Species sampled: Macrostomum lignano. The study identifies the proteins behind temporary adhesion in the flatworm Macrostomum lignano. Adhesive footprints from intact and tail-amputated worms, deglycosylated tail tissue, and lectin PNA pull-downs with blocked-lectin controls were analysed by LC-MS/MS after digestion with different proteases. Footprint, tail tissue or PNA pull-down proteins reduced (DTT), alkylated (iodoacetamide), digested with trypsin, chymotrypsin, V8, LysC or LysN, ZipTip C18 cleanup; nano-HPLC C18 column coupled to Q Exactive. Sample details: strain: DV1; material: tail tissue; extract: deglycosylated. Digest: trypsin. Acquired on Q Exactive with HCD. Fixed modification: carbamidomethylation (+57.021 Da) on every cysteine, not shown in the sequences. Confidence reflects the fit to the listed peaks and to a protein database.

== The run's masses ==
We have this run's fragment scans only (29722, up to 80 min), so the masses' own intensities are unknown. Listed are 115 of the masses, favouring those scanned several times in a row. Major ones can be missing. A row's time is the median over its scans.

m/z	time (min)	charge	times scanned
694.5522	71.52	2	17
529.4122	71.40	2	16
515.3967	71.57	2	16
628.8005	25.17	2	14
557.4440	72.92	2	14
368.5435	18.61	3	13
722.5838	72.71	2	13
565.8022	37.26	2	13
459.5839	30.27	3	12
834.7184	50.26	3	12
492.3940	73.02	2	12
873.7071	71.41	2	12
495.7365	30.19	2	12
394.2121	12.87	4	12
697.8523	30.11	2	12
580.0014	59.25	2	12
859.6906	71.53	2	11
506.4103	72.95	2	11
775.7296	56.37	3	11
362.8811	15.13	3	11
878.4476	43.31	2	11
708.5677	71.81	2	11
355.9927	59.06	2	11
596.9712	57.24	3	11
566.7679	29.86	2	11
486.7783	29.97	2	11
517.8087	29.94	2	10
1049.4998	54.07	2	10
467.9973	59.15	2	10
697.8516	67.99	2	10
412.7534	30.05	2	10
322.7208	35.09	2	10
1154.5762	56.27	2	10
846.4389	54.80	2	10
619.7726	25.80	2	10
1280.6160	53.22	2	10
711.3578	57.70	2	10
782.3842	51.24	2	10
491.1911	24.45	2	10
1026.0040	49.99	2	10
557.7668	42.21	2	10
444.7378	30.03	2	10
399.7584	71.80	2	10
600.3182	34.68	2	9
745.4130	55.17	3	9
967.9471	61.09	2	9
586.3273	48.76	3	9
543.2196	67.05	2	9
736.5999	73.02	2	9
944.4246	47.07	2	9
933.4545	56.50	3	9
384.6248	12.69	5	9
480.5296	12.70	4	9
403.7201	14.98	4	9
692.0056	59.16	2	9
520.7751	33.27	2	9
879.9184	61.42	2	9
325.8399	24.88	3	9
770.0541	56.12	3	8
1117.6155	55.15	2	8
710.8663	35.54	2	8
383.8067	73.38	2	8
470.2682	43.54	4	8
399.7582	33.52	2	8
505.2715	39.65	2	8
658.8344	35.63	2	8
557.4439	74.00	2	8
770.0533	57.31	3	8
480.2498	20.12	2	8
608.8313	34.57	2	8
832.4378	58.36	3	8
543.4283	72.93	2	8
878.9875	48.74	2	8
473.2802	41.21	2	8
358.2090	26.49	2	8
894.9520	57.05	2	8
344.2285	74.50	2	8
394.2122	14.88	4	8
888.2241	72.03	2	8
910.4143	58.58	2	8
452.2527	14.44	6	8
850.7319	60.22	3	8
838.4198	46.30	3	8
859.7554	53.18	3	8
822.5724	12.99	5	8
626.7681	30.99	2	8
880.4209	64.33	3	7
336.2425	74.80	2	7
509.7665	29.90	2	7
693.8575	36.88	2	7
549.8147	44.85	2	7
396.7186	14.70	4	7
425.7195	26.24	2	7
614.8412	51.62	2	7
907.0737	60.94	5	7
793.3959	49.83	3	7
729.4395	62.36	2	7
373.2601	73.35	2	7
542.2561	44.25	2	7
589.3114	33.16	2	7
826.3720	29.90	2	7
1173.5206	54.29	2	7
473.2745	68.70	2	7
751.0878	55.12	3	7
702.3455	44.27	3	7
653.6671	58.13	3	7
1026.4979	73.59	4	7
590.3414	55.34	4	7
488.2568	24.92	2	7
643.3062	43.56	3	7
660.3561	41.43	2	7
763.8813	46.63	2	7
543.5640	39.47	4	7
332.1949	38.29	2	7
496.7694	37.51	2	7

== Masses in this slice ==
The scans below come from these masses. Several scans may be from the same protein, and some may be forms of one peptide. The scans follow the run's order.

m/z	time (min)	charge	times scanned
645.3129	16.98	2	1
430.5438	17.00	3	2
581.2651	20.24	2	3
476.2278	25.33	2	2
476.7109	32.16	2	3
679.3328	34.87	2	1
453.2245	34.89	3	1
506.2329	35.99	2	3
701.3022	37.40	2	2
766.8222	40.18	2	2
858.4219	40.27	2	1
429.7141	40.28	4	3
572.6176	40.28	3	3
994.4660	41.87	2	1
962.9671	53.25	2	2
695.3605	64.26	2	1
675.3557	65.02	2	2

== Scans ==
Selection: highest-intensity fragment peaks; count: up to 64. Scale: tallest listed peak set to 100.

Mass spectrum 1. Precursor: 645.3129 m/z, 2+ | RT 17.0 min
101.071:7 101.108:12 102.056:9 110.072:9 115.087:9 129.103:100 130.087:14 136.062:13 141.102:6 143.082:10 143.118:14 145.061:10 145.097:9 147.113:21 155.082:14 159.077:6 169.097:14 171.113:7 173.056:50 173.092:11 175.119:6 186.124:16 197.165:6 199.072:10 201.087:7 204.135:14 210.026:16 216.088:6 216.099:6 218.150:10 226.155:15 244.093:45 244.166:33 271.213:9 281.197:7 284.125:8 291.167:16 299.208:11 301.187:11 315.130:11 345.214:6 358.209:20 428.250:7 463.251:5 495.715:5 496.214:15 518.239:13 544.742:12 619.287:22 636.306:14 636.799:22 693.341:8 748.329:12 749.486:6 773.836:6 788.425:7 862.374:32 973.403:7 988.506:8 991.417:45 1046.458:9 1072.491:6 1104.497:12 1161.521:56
Suggested sequence: KGIENETCGGPK (firm, 99%)
Source protein: WSC domain-containing protein (BOX15_Mlig011934g1, A0A267DYE1)
Explained peaks:
a1+ 101.108
immonium E 102.056
y1-H2O+ 129.103
y1-NH3+ 130.087
internal-GI-CO 143.118
y1+ 147.113
internal-GP 155.082
b2-NH3+ 169.097
internal-GI 171.113
b2+ 186.124
internal-EN-CO 216.099
y2-H2O+ 226.155
internal-EN 244.093
y2+ 244.166
a3+ 271.213
b3-H2O+ 281.197
b3+ 299.208
y3+ 301.187
y4+ 358.209
b4+ 428.250
y9++ 496.214
y5+ 518.239
y6+ 619.287
prec-H2O++ 636.306
prec-NH3++ 636.799
y7+ 748.329
y8+ 862.374
y9-H2O+ 973.403
y9+ 991.417
b10+ 1046.458
y10+ 1104.497
y11+ 1161.521

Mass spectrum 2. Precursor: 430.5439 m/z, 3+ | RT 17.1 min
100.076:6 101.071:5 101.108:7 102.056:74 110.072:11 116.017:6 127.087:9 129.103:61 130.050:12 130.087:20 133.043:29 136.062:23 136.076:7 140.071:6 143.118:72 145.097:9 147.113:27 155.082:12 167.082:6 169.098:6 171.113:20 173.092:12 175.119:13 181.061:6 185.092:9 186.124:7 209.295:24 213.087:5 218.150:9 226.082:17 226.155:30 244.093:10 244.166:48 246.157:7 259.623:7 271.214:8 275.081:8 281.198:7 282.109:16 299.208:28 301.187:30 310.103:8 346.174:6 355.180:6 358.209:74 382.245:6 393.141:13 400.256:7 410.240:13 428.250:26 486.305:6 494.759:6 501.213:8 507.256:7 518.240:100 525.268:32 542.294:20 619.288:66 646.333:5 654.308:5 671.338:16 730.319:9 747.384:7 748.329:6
Same neutral mass as scan 1, at another charge and at about the same time. The peaks in common include scan 1's b4+, y1+, y2+, y3+, y4+, y5+, y6+ and y7+.
Suggested sequence: KGIENETCGGPK (firm, 99%)
Source protein: WSC domain-containing protein (BOX15_Mlig011934g1, A0A267DYE1)
Explained peaks:
a1+ 101.108
immonium E 102.056
internal-GP-CO 127.087
y1-H2O+ 129.103
y1-NH3+ 130.087
immonium C(cam) 133.043
internal-GI-CO 143.118
y1+ 147.113
internal-GP 155.082
b2-NH3+ 169.098
internal-GI 171.113
b2+ 186.124
internal-EN-H2O 226.082
y2-H2O+ 226.155
internal-EN 244.093
y2+ 244.166
y5++ 259.623
a3+ 271.214
internal-CGG 275.081
b3-H2O+ 281.198
b3+ 299.208
y3+ 301.187
y4+ 358.209
a4+ 400.256
b4-H2O+ 410.240
b4+ 428.250
y5-NH3+ 501.213
y5+ 518.240
b5-NH3+ 525.268
b5+ 542.294
y6+ 619.288
b6-NH3+ 654.308
b6+ 671.338
y7-H2O+ 730.319
y7+ 748.329

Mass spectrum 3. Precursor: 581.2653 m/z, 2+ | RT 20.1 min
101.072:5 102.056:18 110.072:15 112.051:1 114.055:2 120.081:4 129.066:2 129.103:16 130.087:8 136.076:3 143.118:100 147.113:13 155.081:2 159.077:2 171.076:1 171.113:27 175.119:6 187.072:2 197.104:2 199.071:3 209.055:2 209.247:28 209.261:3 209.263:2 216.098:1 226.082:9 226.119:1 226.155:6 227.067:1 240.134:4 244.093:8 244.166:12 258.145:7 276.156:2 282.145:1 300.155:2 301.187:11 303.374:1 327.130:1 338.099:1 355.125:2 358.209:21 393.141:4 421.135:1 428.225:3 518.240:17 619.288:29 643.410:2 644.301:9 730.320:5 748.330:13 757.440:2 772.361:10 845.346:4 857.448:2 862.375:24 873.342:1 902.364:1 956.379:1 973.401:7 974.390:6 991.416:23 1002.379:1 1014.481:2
Compared with scan 2, the neutral mass is about 128.09 Da lighter. Shared peaks include that scan's y1+, y2+, y3+, y4+, y5+, y6+ and y7+. Shifted by that mass: scan 2's b3+ to 171.113 (b2+ here), b4+ to 300.155 (b3+ here).
Suggested sequence: GIENETCGGPK (firm, 99%)
Source protein: WSC domain-containing protein (BOX15_Mlig011934g1, A0A267DYE1)
Explained peaks:
immonium E 102.056
y1-H2O+ 129.103
y1-NH3+ 130.087
a2+ 143.118
y1+ 147.113
internal-GP 155.081
b2+ 171.113
internal-EN-CO 216.098
internal-EN-H2O 226.082
y2-H2O+ 226.155
internal-EN 244.093
y2+ 244.166
b3-H2O+ 282.145
b3+ 300.155
y3+ 301.187
y4+ 358.209
y5+ 518.240
y6+ 619.288
y7-H2O+ 730.320
y7+ 748.330
y8-NH3+ 845.346
y8+ 862.375
y9-H2O+ 973.401
y9-NH3+ 974.390
y9+ 991.416

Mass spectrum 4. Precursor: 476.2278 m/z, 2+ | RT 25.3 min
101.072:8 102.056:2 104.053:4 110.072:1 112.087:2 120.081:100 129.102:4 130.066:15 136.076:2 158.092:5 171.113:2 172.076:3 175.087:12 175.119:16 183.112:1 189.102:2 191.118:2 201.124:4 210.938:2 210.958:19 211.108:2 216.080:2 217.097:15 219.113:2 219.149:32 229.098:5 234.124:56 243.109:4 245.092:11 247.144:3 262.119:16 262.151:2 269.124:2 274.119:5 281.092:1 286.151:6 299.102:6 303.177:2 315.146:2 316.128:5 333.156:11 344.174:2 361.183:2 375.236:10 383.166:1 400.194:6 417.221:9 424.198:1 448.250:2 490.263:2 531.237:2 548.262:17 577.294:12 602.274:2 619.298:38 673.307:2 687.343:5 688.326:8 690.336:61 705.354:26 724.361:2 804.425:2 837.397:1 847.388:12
Suggested sequence: NFAAMNQR (firm, 99%)
Source protein: WSC domain-containing protein (BOX15_Mlig011934g1, A0A267DYE1)
Explained peaks:
immonium Q 101.072
immonium M 104.053
immonium R-NH3 112.087
immonium F 120.081
y1-NH3+ 158.092
y1+ 175.119
internal-FA-CO 191.118
internal-FA 219.113
a2+ 234.124
internal-NQ 243.109
b2-NH3+ 245.092
b2+ 262.119
y2-NH3+ 286.151
y2+ 303.177
b3-H2O+ 315.146
b3-NH3+ 316.128
b3+ 333.156
y3-NH3+ 400.194
y3+ 417.221
y4-NH3+ 531.237
y4+ 548.262
y5-NH3+ 602.274
y5+ 619.298
y6-NH3+ 673.307
y6+ 690.336
y7+ 837.397
Probably mixed in: FVQSDLSR [z=2] - b2+ 247.144, y2+ 262.151, y3+ 375.236, y4+ 490.263, y5+ 577.294, y6+ 705.354, y7+ 804.425

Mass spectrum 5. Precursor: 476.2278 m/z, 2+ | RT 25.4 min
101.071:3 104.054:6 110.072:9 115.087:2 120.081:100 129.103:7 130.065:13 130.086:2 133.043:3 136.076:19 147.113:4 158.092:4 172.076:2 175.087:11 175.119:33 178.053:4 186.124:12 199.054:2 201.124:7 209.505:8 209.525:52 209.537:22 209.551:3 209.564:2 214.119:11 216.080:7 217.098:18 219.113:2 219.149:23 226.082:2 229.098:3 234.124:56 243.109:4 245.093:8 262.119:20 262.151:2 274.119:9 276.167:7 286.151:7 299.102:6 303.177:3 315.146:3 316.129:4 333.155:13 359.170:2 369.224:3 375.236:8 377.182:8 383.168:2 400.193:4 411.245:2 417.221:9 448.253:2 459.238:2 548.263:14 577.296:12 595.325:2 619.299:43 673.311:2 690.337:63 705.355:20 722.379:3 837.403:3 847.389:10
The same precursor as scan 4 and at about the same time. The peaks in common include scan 4's b3+, y1+, y2+, y3+, y4+, y5+, y6+ and y7+.
Suggested sequence: NFAAMNQR (firm, 99%)
Source protein: WSC domain-containing protein (BOX15_Mlig011934g1, A0A267DYE1)
Explained peaks:
immonium Q 101.071
immonium M 104.054
immonium F 120.081
y1-NH3+ 158.092
y1+ 175.119
internal-FA 219.113
a2+ 234.124
internal-NQ 243.109
b2-NH3+ 245.093
b2+ 262.119
y2-NH3+ 286.151
y2+ 303.177
b3-H2O+ 315.146
b3-NH3+ 316.129
b3+ 333.155
y3-NH3+ 400.193
y3+ 417.221
y4+ 548.263
y5+ 619.299
y6-NH3+ 673.311
y6+ 690.337
y7+ 837.403

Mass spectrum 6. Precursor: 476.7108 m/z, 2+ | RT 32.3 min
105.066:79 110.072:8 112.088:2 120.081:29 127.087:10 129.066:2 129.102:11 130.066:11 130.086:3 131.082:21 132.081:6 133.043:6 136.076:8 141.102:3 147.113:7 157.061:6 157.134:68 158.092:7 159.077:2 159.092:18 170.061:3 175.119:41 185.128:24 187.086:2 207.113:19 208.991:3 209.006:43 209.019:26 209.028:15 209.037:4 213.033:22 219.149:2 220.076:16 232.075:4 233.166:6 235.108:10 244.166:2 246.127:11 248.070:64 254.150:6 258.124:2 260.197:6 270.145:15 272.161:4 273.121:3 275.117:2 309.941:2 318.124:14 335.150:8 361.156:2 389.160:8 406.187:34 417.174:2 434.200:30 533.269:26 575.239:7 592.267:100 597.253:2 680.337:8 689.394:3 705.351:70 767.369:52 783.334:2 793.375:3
Suggested sequence: SCIWACR (firm, 99%)
Source protein: WSC domain-containing protein (BOX15_Mlig011934g1, A0A267DYE1)
Explained peaks:
immonium R-NH3 112.088
immonium C(cam) 133.043
y1-NH3+ 158.092
immonium W 159.092
y1+ 175.119
a2+ 220.076
b2+ 248.070
y2-NH3+ 318.124
y2+ 335.150
b3+ 361.156
y3-NH3+ 389.160
y3+ 406.187
y4-NH3+ 575.239
y4+ 592.267
y5+ 705.351

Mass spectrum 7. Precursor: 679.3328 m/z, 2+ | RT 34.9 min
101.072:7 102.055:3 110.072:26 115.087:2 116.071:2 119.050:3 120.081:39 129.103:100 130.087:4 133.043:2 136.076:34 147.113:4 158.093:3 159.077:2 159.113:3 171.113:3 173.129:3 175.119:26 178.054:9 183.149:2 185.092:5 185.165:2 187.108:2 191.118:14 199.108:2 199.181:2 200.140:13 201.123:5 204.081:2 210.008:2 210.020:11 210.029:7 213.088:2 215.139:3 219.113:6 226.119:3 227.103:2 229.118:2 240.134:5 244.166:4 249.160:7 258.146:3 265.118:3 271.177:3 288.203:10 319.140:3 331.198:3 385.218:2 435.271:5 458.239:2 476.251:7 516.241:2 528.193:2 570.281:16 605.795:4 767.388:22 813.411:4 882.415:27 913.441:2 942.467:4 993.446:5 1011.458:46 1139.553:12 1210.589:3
Suggested sequence: FAKEDSNMFLR (firm, 99%)
Source protein: WSC domain-containing protein (BOX15_Mlig011934g1, A0A267DYE1)
Explained peaks:
immonium E 102.055
immonium F 120.081
y1-NH3+ 158.093
y1+ 175.119
a2+ 191.118
internal-AK 200.140
b2+ 219.113
internal-KE-H2O 240.134
internal-KE 258.146
y2-NH3+ 271.177
y2+ 288.203
y3+ 435.271
b4-H2O+ 458.239
b4+ 476.251
y9++ 570.281
y10++ 605.795
y6+ 767.388
y7+ 882.415
y8-H2O+ 993.446
y8+ 1011.458
y9+ 1139.553
y10+ 1210.589

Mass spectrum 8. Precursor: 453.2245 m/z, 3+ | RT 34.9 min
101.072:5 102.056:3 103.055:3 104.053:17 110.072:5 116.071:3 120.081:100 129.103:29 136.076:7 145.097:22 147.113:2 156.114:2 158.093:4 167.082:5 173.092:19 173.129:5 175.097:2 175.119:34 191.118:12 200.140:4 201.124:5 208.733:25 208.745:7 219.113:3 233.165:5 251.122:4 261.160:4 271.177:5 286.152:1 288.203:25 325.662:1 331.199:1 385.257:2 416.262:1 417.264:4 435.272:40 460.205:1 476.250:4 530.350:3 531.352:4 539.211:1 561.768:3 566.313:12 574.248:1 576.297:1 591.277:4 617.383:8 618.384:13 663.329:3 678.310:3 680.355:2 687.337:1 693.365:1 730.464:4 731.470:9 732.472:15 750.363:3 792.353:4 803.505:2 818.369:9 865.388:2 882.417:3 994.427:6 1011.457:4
Same neutral mass as scan 7, at another charge and at about the same time. The peaks in common include that scan's b2+, b4+, y1+, y2+, y3+, y7+ and y8+.
Suggested sequence: FAKEDSNMFLR (firm, 99%)
Source protein: WSC domain-containing protein (BOX15_Mlig011934g1, A0A267DYE1)
Explained peaks:
immonium E 102.056
immonium M 104.053
immonium F 120.081
y1-NH3+ 158.093
y1+ 175.119
a2+ 191.118
internal-AK 200.140
b2+ 219.113
internal-FL-CO 233.165
internal-FL 261.160
y2-NH3+ 271.177
y2+ 288.203
y3-H2O+ 417.264
y3+ 435.272
internal-KEDS 460.205
b4+ 476.250
y9-NH3++ 561.768
y4+ 566.313
b5-NH3+ 574.248
b5+ 591.277
y5-NH3+ 663.329
b6+ 678.310
y5+ 680.355
y6-NH3+ 750.363
b7+ 792.353
y7-NH3+ 865.388
y7+ 882.417
y8-NH3+ 994.427
y8+ 1011.457

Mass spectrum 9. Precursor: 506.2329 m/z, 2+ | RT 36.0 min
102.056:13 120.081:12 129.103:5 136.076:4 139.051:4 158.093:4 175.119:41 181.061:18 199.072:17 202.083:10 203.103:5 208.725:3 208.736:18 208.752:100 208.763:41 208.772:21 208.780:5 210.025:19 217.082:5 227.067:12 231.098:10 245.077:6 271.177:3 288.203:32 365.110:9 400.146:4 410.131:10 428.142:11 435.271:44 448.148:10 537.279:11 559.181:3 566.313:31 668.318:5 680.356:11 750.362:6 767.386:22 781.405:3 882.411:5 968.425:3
Compared with scan 7, this peptide measures about 346.20 Da lighter. Recurring here: scan 7's y1+, y2+, y3+, y6+ and y7+.
Suggested sequence: EDSNMFLR (firm, 99%)
Source protein: WSC domain-containing protein (BOX15_Mlig011934g1, A0A267DYE1)
Explained peaks:
a1+ 102.056
immonium F 120.081
y1-NH3+ 158.093
y1+ 175.119
internal-SN 202.083
a2+ 217.082
b2-H2O+ 227.067
b2+ 245.077
y2-NH3+ 271.177
y2+ 288.203
b4-H2O+ 428.142
y3+ 435.271
internal-DSNM 448.148
b5-H2O+ 559.181
y4+ 566.313
y5+ 680.356
y6-NH3+ 750.362
y6+ 767.386
y7+ 882.411

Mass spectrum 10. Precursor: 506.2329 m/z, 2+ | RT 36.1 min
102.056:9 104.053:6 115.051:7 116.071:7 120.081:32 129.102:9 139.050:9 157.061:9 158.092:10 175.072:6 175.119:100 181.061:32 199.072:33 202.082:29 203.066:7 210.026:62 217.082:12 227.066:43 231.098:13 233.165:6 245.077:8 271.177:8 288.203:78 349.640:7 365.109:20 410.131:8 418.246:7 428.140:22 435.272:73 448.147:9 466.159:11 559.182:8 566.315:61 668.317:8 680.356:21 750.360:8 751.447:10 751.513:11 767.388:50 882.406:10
The same precursor as scan 9 and at about the same time. Shared peaks include scan 9's b2+, y1+, y2+, y3+, y4+, y5+, y6+ and y7+.
Suggested sequence: EDSNMFLR (firm, 99%)
Source protein: WSC domain-containing protein (BOX15_Mlig011934g1, A0A267DYE1)
Explained peaks:
a1+ 102.056
immonium M 104.053
immonium F 120.081
y1-NH3+ 158.092
internal-DS-CO 175.072
y1+ 175.119
internal-SN 202.082
internal-DS 203.066
a2+ 217.082
b2-H2O+ 227.066
b2+ 245.077
y2-NH3+ 271.177
y2+ 288.203
y3-NH3+ 418.246
b4-H2O+ 428.140
y3+ 435.272
internal-DSNM 448.147
b5-H2O+ 559.182
y4+ 566.315
y5+ 680.356
y6-NH3+ 750.360
y6+ 767.388
y7+ 882.406

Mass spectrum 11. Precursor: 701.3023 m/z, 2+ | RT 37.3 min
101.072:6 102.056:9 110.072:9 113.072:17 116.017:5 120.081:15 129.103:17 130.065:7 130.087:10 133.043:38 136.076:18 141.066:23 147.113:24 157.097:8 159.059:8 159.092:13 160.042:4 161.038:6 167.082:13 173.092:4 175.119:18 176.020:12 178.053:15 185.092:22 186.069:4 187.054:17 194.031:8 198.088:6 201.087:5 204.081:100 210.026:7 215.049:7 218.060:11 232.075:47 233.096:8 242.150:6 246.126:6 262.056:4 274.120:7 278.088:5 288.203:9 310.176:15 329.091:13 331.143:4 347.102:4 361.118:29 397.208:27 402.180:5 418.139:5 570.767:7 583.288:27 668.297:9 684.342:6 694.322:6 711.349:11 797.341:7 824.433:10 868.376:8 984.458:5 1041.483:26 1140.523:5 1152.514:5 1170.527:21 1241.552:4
Suggested sequence: CAEGCLQWSYK (firm, 99%)
Source protein: WSC domain-containing protein (BOX15_Mlig011934g1, A0A267DYE1)
Explained peaks:
immonium Q 101.072
immonium E 102.056
y1-H2O+ 129.103
y1-NH3+ 130.087
a1+ 133.043
immonium Y 136.076
y1+ 147.113
immonium W 159.092
internal-AE-CO 173.092
internal-AE 201.087
a2+ 204.081
internal-GC 218.060
b2+ 232.075
internal-LQ 242.150
internal-CL-CO 246.126
internal-CL 274.120
y2+ 310.176
internal-EGC-H2O 329.091
internal-GCL 331.143
internal-EGC 347.102
b3+ 361.118
y3+ 397.208
internal-CLQ 402.180
b4+ 418.139
y4+ 583.288
y5-NH3+ 694.322
y5+ 711.349
y6+ 824.433
y7+ 984.458
y8+ 1041.483
y9-H2O+ 1152.514
y9+ 1170.527
y10+ 1241.552

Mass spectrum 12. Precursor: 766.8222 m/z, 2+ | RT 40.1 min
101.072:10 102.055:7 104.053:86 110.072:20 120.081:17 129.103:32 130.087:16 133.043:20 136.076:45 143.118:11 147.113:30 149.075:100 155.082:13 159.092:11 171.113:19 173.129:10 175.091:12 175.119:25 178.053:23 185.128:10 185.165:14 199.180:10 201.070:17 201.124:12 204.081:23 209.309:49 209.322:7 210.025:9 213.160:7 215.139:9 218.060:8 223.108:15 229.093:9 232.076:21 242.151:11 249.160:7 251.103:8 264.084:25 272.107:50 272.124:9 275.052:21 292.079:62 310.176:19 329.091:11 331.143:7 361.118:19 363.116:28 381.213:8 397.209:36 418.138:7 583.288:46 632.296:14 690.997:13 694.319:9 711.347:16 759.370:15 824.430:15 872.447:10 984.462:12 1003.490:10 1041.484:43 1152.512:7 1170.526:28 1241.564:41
Against scan 11, the neutral mass is about 131.04 Da heavier. Shared peaks include scan 11's y3+, y4+, y5+, y6+, y7+, y8+, y9+ and y10+. Moved by the same mass: scan 11's b2+ to 363.116 (b3+ here).
Suggested sequence: MCAEGCLQWSYK (firm, 99%)
Source protein: WSC domain-containing protein (BOX15_Mlig011934g1, A0A267DYE1)
Explained peaks:
immonium Q 101.072
immonium E 102.055
immonium M 104.053
y1-H2O+ 129.103
y1-NH3+ 130.087
immonium C(cam) 133.043
immonium Y 136.076
y1+ 147.113
immonium W 159.092
internal-CA-CO 204.081
internal-GC 218.060
internal-SY-CO 223.108
internal-CA 232.076
internal-LQ 242.151
internal-SY 251.103
a2+ 264.084
b2+ 292.079
y2+ 310.176
internal-GCL 331.143
internal-CAE 361.118
b3+ 363.116
y3+ 397.209
internal-CAEG 418.138
y4+ 583.288
y5-NH3+ 694.319
y5+ 711.347
y6+ 824.430
y7+ 984.462
y8+ 1041.484
y9-H2O+ 1152.512
y9+ 1170.526
y10+ 1241.564
Probably mixed in: VDNNSMIGSAYSFK [z=2] - y3+ 381.213, y7+ 759.370, y8+ 872.447, y9+ 1003.490

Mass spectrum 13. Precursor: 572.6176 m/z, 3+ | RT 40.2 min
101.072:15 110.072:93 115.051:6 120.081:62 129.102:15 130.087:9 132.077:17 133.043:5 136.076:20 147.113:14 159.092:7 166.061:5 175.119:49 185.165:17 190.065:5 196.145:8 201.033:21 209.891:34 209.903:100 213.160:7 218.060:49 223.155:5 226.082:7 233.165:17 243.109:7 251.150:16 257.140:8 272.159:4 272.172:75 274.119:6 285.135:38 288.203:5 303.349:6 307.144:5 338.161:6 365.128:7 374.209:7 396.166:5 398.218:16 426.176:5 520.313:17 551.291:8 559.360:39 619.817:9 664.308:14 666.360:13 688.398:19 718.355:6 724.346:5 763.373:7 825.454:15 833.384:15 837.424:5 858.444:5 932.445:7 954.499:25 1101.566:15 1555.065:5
Suggested sequence: GCFLHFEHESALIR (firm, 99%)
Source protein: WSC domain-containing protein (BOX15_Mlig011934g1, A0A267DYE1)
Explained peaks:
immonium H 110.072
immonium F 120.081
immonium C(cam) 133.043
y1+ 175.119
a2+ 190.065
b2+ 218.060
internal-SAL 272.159
y2+ 288.203
b3+ 365.128
internal-FLH 398.218
y9++ 551.291
y5+ 559.360
y10++ 619.817
y6+ 688.398
y7+ 825.454
y8+ 954.499
y9+ 1101.566

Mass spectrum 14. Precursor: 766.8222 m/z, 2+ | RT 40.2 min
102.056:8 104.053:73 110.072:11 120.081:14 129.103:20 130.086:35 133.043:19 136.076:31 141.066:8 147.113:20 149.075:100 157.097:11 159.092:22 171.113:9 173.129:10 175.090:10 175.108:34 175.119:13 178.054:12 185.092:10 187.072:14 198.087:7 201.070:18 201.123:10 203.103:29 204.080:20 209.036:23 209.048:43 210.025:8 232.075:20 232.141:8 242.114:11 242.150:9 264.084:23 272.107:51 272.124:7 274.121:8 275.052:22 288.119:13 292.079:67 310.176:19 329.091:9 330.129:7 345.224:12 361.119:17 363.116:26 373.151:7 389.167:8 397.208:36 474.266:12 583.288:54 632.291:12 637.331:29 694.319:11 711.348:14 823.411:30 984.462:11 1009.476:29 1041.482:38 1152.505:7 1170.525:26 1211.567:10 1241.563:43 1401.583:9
The same precursor as scan 12 and at about the same time. Recurring here: scan 12's y2+, y3+, y4+, y5+, y7+, y8+, y9+ and y10+.
Suggested sequence: MCAEGCLQWSYK (firm, 99%)
Source protein: WSC domain-containing protein (BOX15_Mlig011934g1, A0A267DYE1)
Explained peaks:
immonium E 102.056
immonium M 104.053
y1-H2O+ 129.103
y1-NH3+ 130.086
immonium C(cam) 133.043
immonium Y 136.076
y1+ 147.113
immonium W 159.092
internal-EG 187.072
internal-CA-CO 204.080
internal-CA 232.075
internal-LQ 242.150
a2+ 264.084
internal-CL 274.121
b2+ 292.079
y2+ 310.176
internal-CAE 361.119
b3+ 363.116
y3+ 397.208
y4+ 583.288
y5-NH3+ 694.319
y5+ 711.348
y7+ 984.462
y8+ 1041.482
y9-H2O+ 1152.505
y9+ 1170.525
y10+ 1241.563
y11+ 1401.583

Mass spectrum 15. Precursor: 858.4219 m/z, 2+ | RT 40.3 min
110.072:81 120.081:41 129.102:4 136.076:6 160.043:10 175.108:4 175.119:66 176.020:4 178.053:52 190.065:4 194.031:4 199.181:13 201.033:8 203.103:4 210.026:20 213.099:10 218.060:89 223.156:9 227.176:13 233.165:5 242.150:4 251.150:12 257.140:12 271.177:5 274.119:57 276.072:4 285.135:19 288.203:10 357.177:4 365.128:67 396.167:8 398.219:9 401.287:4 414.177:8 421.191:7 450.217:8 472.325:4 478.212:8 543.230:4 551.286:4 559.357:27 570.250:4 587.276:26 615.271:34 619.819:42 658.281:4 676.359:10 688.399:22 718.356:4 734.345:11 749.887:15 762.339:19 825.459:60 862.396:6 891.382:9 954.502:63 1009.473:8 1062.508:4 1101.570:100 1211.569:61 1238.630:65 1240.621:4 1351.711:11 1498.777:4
The same neutral mass as scan 13, at another charge and at about the same time. Shared peaks include scan 13's y2+, y5+, y6+, y7+, y8+, y9+, y9++ and y10++.
Suggested sequence: GCFLHFEHESALIR (firm, 99%)
Source protein: WSC domain-containing protein (BOX15_Mlig011934g1, A0A267DYE1)
Explained peaks:
immonium H 110.072
immonium F 120.081
y1+ 175.119
a2+ 190.065
internal-LI-CO 199.181
b2+ 218.060
internal-LH-CO 223.156
internal-LI 227.176
internal-LH 251.150
internal-HF-CO 257.140
y2-NH3+ 271.177
internal-HF 285.135
y2+ 288.203
b3+ 365.128
internal-HFE-H2O 396.167
internal-FLH 398.219
y3+ 401.287
internal-HFE 414.177
internal-CFL 421.191
a4+ 450.217
y4+ 472.325
b4+ 478.212
y9++ 551.286
y5+ 559.357
a5+ 587.276
b5+ 615.271
y10++ 619.819
b11++ 658.281
y11++ 676.359
y6+ 688.399
a6+ 734.345
y12++ 749.887
b6+ 762.339
y7+ 825.459
b7+ 891.382
y8+ 954.502
y9+ 1101.570
y10+ 1238.630
y11+ 1351.711
y12+ 1498.777

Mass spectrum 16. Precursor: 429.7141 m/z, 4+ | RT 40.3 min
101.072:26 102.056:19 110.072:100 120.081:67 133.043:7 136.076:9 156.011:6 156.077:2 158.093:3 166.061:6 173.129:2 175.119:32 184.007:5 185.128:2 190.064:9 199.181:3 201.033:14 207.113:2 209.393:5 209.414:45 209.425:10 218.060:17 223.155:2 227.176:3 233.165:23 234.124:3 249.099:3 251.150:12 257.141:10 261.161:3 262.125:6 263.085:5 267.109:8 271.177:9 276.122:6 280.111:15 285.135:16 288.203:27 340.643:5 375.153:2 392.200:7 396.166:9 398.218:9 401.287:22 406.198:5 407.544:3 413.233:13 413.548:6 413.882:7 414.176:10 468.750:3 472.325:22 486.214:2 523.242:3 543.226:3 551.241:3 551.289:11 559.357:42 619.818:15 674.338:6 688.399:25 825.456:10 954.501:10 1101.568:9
The same neutral mass as scan 15, at another charge and at about the same time. Recurring here: that scan's y4+, y5+, y6+, y7+, y8+, y9+, y9++ and y10++.
Suggested sequence: GCFLHFEHESALIR (firm, 99%)
Source protein: WSC domain-containing protein (BOX15_Mlig011934g1, A0A267DYE1)
Explained peaks:
immonium E 102.056
immonium H 110.072
immonium F 120.081
immonium C(cam) 133.043
y1-NH3+ 158.093
y1+ 175.119
internal-AL 185.128
a2+ 190.064
internal-LI-CO 199.181
b2+ 218.060
internal-LH-CO 223.155
internal-LI 227.176
internal-FL-CO 233.165
internal-EH-H2O 249.099
internal-LH 251.150
internal-HF-CO 257.141
internal-FL 261.161
internal-EH 267.109
y2-NH3+ 271.177
internal-HF 285.135
y2+ 288.203
internal-HFE-H2O 396.166
internal-FLH 398.218
y3+ 401.287
y7++ 413.233
y10+++ 413.548
y10+++ isotope 413.882
internal-HFE 414.176
y8-H2O++ 468.750
y4+ 472.325
internal-HFEH 551.241
y9++ 551.289
y5+ 559.357
y10++ 619.818
y6+ 688.399
y7+ 825.456
y8+ 954.501
y9+ 1101.568

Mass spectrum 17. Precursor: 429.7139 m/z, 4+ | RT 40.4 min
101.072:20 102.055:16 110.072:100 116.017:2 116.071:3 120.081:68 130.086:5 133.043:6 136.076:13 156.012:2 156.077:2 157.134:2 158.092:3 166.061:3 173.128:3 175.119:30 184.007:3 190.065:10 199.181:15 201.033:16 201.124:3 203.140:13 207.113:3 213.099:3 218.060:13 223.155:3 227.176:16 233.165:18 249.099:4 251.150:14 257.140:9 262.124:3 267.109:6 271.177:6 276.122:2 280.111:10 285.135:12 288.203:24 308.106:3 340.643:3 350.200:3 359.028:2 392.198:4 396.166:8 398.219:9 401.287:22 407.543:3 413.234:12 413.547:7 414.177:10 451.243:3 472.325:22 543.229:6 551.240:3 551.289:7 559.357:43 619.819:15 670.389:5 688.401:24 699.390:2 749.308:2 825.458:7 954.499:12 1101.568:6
The same precursor as scan 16 and at about the same time. Shared peaks include scan 16's y6+, y7+, y7++, y8+, y9+, y9++, y10++ and y10+++.
Suggested sequence: GCFLHFEHESALIR (firm, 99%)
Source protein: WSC domain-containing protein (BOX15_Mlig011934g1, A0A267DYE1)
Explained peaks:
immonium E 102.055
immonium H 110.072
immonium F 120.081
immonium C(cam) 133.043
y1-NH3+ 158.092
y1+ 175.119
a2+ 190.065
internal-LI-CO 199.181
b2+ 218.060
internal-LH-CO 223.155
internal-LI 227.176
internal-EH-H2O 249.099
internal-LH 251.150
internal-HF-CO 257.140
internal-EH 267.109
y2-NH3+ 271.177
internal-CF-CO 280.111
internal-HF 285.135
y2+ 288.203
internal-CF 308.106
internal-HFE-H2O 396.166
internal-FLH 398.219
y3+ 401.287
y7++ 413.234
y10+++ 413.547
internal-HFE 414.177
y11+++ 451.243
y4+ 472.325
internal-HFEH 551.240
y9++ 551.289
y5+ 559.357
y10++ 619.819
y6-H2O+ 670.389
y6+ 688.401
y7+ 825.458
y8+ 954.499
y9+ 1101.568

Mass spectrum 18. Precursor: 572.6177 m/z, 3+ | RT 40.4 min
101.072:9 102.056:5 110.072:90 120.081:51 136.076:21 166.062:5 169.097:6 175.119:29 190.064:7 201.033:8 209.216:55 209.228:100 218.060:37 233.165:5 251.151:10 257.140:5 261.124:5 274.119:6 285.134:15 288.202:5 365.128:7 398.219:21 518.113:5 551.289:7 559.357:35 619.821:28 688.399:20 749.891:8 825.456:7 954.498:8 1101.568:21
Same precursor as scan 13 and at about the same time. Shared peaks include scan 13's y2+, y5+, y6+, y7+, y8+, y9+, y9++ and y10++.
Suggested sequence: GCFLHFEHESALIR (firm, 99%)
Source protein: WSC domain-containing protein (BOX15_Mlig011934g1, A0A267DYE1)
Explained peaks:
immonium E 102.056
immonium H 110.072
immonium F 120.081
y1+ 175.119
a2+ 190.064
b2+ 218.060
internal-LH 251.151
internal-HF-CO 257.140
internal-HF 285.134
y2+ 288.202
b3+ 365.128
internal-FLH 398.219
y9++ 551.289
y5+ 559.357
y10++ 619.821
y6+ 688.399
y12++ 749.891
y7+ 825.456
y8+ 954.498
y9+ 1101.568

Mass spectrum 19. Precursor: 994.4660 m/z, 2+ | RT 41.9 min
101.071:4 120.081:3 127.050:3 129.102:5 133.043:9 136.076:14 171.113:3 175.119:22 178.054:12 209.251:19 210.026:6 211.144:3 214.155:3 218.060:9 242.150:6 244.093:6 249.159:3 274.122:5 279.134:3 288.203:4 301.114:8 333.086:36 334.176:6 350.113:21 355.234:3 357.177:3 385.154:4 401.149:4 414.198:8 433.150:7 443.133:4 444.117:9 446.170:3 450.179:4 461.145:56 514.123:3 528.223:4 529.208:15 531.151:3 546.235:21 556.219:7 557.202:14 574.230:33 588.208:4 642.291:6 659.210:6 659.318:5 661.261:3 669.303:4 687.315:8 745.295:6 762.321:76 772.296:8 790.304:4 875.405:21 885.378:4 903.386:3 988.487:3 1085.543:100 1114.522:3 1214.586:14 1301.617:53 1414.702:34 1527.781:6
Suggested sequence: CGDQIISEPILPSQCDR (firm, 99%)
Source protein: WSC domain-containing protein (BOX15_Mlig011934g1, A0A267DYE1)
Explained peaks:
immonium Q 101.071
a1+ 133.043
y1+ 175.119
internal-PI 211.144
internal-QI-CO 214.155
b2+ 218.060
internal-QI 242.150
internal-DQ 244.093
internal-GDQ 301.114
b3+ 333.086
internal-QII 355.234
internal-DQI 357.177
internal-GDQI 414.198
y3-NH3+ 433.150
b4-H2O+ 443.133
b4-NH3+ 444.117
y3+ 450.179
b4+ 461.145
a5+ 546.235
b5-H2O+ 556.219
b5-NH3+ 557.202
b5+ 574.230
internal-PSQCD 588.208
a6+ 659.318
b6-H2O+ 669.303
b6+ 687.315
y6-NH3+ 745.295
y6+ 762.321
y7+ 875.405
b8-H2O+ 885.378
b8+ 903.386
y8+ 988.487
y9+ 1085.543
y10+ 1214.586
y11+ 1301.617
y12+ 1414.702
y13+ 1527.781

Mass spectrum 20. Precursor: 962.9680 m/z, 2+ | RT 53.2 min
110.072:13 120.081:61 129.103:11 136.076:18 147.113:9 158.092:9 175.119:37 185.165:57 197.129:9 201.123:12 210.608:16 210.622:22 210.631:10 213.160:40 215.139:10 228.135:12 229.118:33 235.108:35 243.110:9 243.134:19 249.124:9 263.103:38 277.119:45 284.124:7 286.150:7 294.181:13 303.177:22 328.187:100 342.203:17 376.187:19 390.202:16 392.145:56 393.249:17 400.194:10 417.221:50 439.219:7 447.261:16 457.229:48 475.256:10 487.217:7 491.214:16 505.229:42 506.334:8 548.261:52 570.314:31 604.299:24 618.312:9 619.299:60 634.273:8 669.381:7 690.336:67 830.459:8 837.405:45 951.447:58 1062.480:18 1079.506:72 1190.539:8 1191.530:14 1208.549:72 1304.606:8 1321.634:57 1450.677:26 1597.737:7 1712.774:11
Against scan 4, the neutral mass is about 973.48 Da heavier. Shared peaks include that scan's y1+, y2+, y3+, y4+, y5+, y6+ and y7+.
Suggested sequence: VLDFELEQNFAAMNQR (firm, 99%)
Source protein: WSC domain-containing protein (BOX15_Mlig011934g1, A0A267DYE1)
Explained peaks:
immonium F 120.081
y1-NH3+ 158.092
y1+ 175.119
a2+ 185.165
internal-LD-CO 201.123
b2+ 213.160
internal-EL-CO 215.139
internal-LD 229.118
internal-DF-CO 235.108
internal-QN 243.110
internal-EL 243.134
internal-FE-CO 249.124
internal-DF 263.103
internal-FE 277.119
y2-NH3+ 286.150
y2+ 303.177
b3+ 328.187
internal-LDF 376.187
internal-FEL 390.202
internal-DFE 392.145
y3-NH3+ 400.194
y3+ 417.221
a4+ 447.261
b4+ 475.256
internal-LDFE 505.229
y4+ 548.261
b5+ 604.299
y5+ 619.299
y6+ 690.336
y7+ 837.405
y8+ 951.447
y9-NH3+ 1062.480
y9+ 1079.506
y10-H2O+ 1190.539
y10-NH3+ 1191.530
y10+ 1208.549
y11-NH3+ 1304.606
y11+ 1321.634
y12+ 1450.677
y13+ 1597.737
y14+ 1712.774

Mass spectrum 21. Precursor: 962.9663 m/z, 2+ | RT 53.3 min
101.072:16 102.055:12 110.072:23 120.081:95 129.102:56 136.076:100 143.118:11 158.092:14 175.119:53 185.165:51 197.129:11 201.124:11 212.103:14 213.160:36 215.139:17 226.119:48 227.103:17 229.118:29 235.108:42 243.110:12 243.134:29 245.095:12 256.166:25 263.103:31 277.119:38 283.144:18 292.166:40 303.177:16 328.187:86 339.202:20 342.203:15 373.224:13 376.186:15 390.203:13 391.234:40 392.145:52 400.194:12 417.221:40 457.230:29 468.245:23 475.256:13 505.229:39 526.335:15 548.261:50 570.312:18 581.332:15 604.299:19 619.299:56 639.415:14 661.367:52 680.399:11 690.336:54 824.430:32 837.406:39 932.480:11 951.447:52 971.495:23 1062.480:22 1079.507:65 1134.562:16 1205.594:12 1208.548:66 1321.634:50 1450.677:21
The same precursor as scan 20 and at about the same time. Shared peaks include that scan's y5+, y6+, y7+, y8+, y9+, y10+, y11+ and y12+.
Suggested sequence: VLDFELEQNFAAMNQR (firm, 99%)
Source protein: WSC domain-containing protein (BOX15_Mlig011934g1, A0A267DYE1)
Explained peaks:
immonium Q 101.072
immonium E 102.055
immonium F 120.081
y1-NH3+ 158.092
y1+ 175.119
a2+ 185.165
internal-LD-CO 201.124
b2+ 213.160
internal-EL-CO 215.139
internal-LD 229.118
internal-DF-CO 235.108
internal-QN 243.110
internal-EL 243.134
internal-DF 263.103
internal-FE 277.119
y2+ 303.177
b3+ 328.187
internal-LDF 376.186
internal-FEL 390.203
internal-DFE 392.145
y3-NH3+ 400.194
y3+ 417.221
b4+ 475.256
internal-LDFE 505.229
y4+ 548.261
b5+ 604.299
y5+ 619.299
y6+ 690.336
y7+ 837.406
y8+ 951.447
y9-NH3+ 1062.480
y9+ 1079.507
y10+ 1208.548
y11+ 1321.634
y12+ 1450.677

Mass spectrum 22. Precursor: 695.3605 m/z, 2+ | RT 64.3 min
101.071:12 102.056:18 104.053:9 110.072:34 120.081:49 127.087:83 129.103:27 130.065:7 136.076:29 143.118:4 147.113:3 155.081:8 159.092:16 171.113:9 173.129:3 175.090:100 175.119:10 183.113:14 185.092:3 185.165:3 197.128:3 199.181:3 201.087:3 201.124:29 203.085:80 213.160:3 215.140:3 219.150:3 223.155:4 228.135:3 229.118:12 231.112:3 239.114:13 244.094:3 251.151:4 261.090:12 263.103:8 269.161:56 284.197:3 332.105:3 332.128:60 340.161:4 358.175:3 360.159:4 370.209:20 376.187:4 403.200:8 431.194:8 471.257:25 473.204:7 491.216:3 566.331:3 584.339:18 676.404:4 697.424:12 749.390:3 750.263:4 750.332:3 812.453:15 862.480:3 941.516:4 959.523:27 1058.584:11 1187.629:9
Suggested sequence: AMEVFDLLTTHI (firm, 99%)
Source protein: WSC domain-containing protein (BOX15_Mlig011934g1, A0A267DYE1)
Explained peaks:
immonium E 102.056
immonium M 104.053
immonium H 110.072
immonium F 120.081
a2+ 175.090
internal-LT-H2O 197.128
internal-EV-CO 201.124
b2+ 203.085
internal-LT 215.140
internal-EV 229.118
internal-TH 239.114
y2-H2O+ 251.151
internal-ME 261.090
internal-FD 263.103
y2+ 269.161
b3+ 332.128
internal-TTH 340.161
internal-EVF-H2O 358.175
internal-MEV 360.159
y3+ 370.209
internal-EVF 376.187
a4+ 403.200
b4+ 431.194
y4+ 471.257
internal-EVFD 491.216
y5-H2O+ 566.331
y5+ 584.339
y6+ 697.424
y7+ 812.453
y8-H2O+ 941.516
y8+ 959.523
y9+ 1058.584
y10+ 1187.629

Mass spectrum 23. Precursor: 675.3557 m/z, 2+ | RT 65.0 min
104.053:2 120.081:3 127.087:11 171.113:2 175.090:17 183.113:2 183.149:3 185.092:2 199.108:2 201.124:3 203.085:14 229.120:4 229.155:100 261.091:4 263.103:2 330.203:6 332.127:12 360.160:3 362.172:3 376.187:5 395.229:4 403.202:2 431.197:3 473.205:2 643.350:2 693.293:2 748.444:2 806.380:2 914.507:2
Suggested sequence: AMEVFDLLTTPI (firm, 99%)
Source protein: a variant or close relative of WSC domain-containing protein (BOX15_Mlig011934g1, A0A267DYE1)
Explained peaks:
immonium M 104.053
immonium F 120.081
internal-TP-CO 171.113
a2+ 175.090
internal-TP 199.108
internal-EV-CO 201.124
b2+ 203.085
internal-EV 229.120
y2+ 229.155
internal-ME 261.091
internal-FD 263.103
y3+ 330.203
b3+ 332.127
internal-MEV 360.160
internal-VFD 362.172
internal-EVF 376.187
a4+ 403.202
b4+ 431.197
b6+ 693.293
b7+ 806.380

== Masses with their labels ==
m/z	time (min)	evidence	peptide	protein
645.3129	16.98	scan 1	KGIENETCGGPK	WSC domain-containing protein (A0A267DYE1)
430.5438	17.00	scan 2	KGIENETCGGPK	WSC domain-containing protein (A0A267DYE1)
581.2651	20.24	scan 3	GIENETCGGPK	WSC domain-containing protein (A0A267DYE1)
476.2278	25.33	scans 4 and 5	NFAAMNQR	WSC domain-containing protein (A0A267DYE1)
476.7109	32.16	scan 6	SCIWACR	WSC domain-containing protein (A0A267DYE1)
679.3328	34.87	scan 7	FAKEDSNMFLR	WSC domain-containing protein (A0A267DYE1)
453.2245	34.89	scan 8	FAKEDSNMFLR	WSC domain-containing protein (A0A267DYE1)
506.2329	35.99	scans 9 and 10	EDSNMFLR	WSC domain-containing protein (A0A267DYE1)
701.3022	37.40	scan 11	CAEGCLQWSYK	WSC domain-containing protein (A0A267DYE1)
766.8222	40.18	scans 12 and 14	MCAEGCLQWSYK	WSC domain-containing protein (A0A267DYE1)
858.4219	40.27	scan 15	GCFLHFEHESALIR	WSC domain-containing protein (A0A267DYE1)
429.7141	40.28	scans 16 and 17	GCFLHFEHESALIR	WSC domain-containing protein (A0A267DYE1)
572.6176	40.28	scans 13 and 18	GCFLHFEHESALIR	WSC domain-containing protein (A0A267DYE1)
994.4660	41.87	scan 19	CGDQIISEPILPSQCDR	WSC domain-containing protein (A0A267DYE1)
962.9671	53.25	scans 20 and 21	VLDFELEQNFAAMNQR	WSC domain-containing protein (A0A267DYE1)
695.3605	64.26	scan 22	AMEVFDLLTTHI	WSC domain-containing protein (A0A267DYE1)
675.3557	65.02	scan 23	AMEVFDLLTTPI	a variant or close relative of WSC domain-containing protein (A0A267DYE1)

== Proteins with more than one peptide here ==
- Scans 1, 2, 3, 4, 5, 6, 7, 8, 9, 10, 11, 12, 13, 14, 15, 16, 17, 18, 19, 20, 21, 22 and 23: 13 peptides of WSC domain-containing protein (BOX15_Mlig011934g1, A0A267DYE1) or of its close relatives.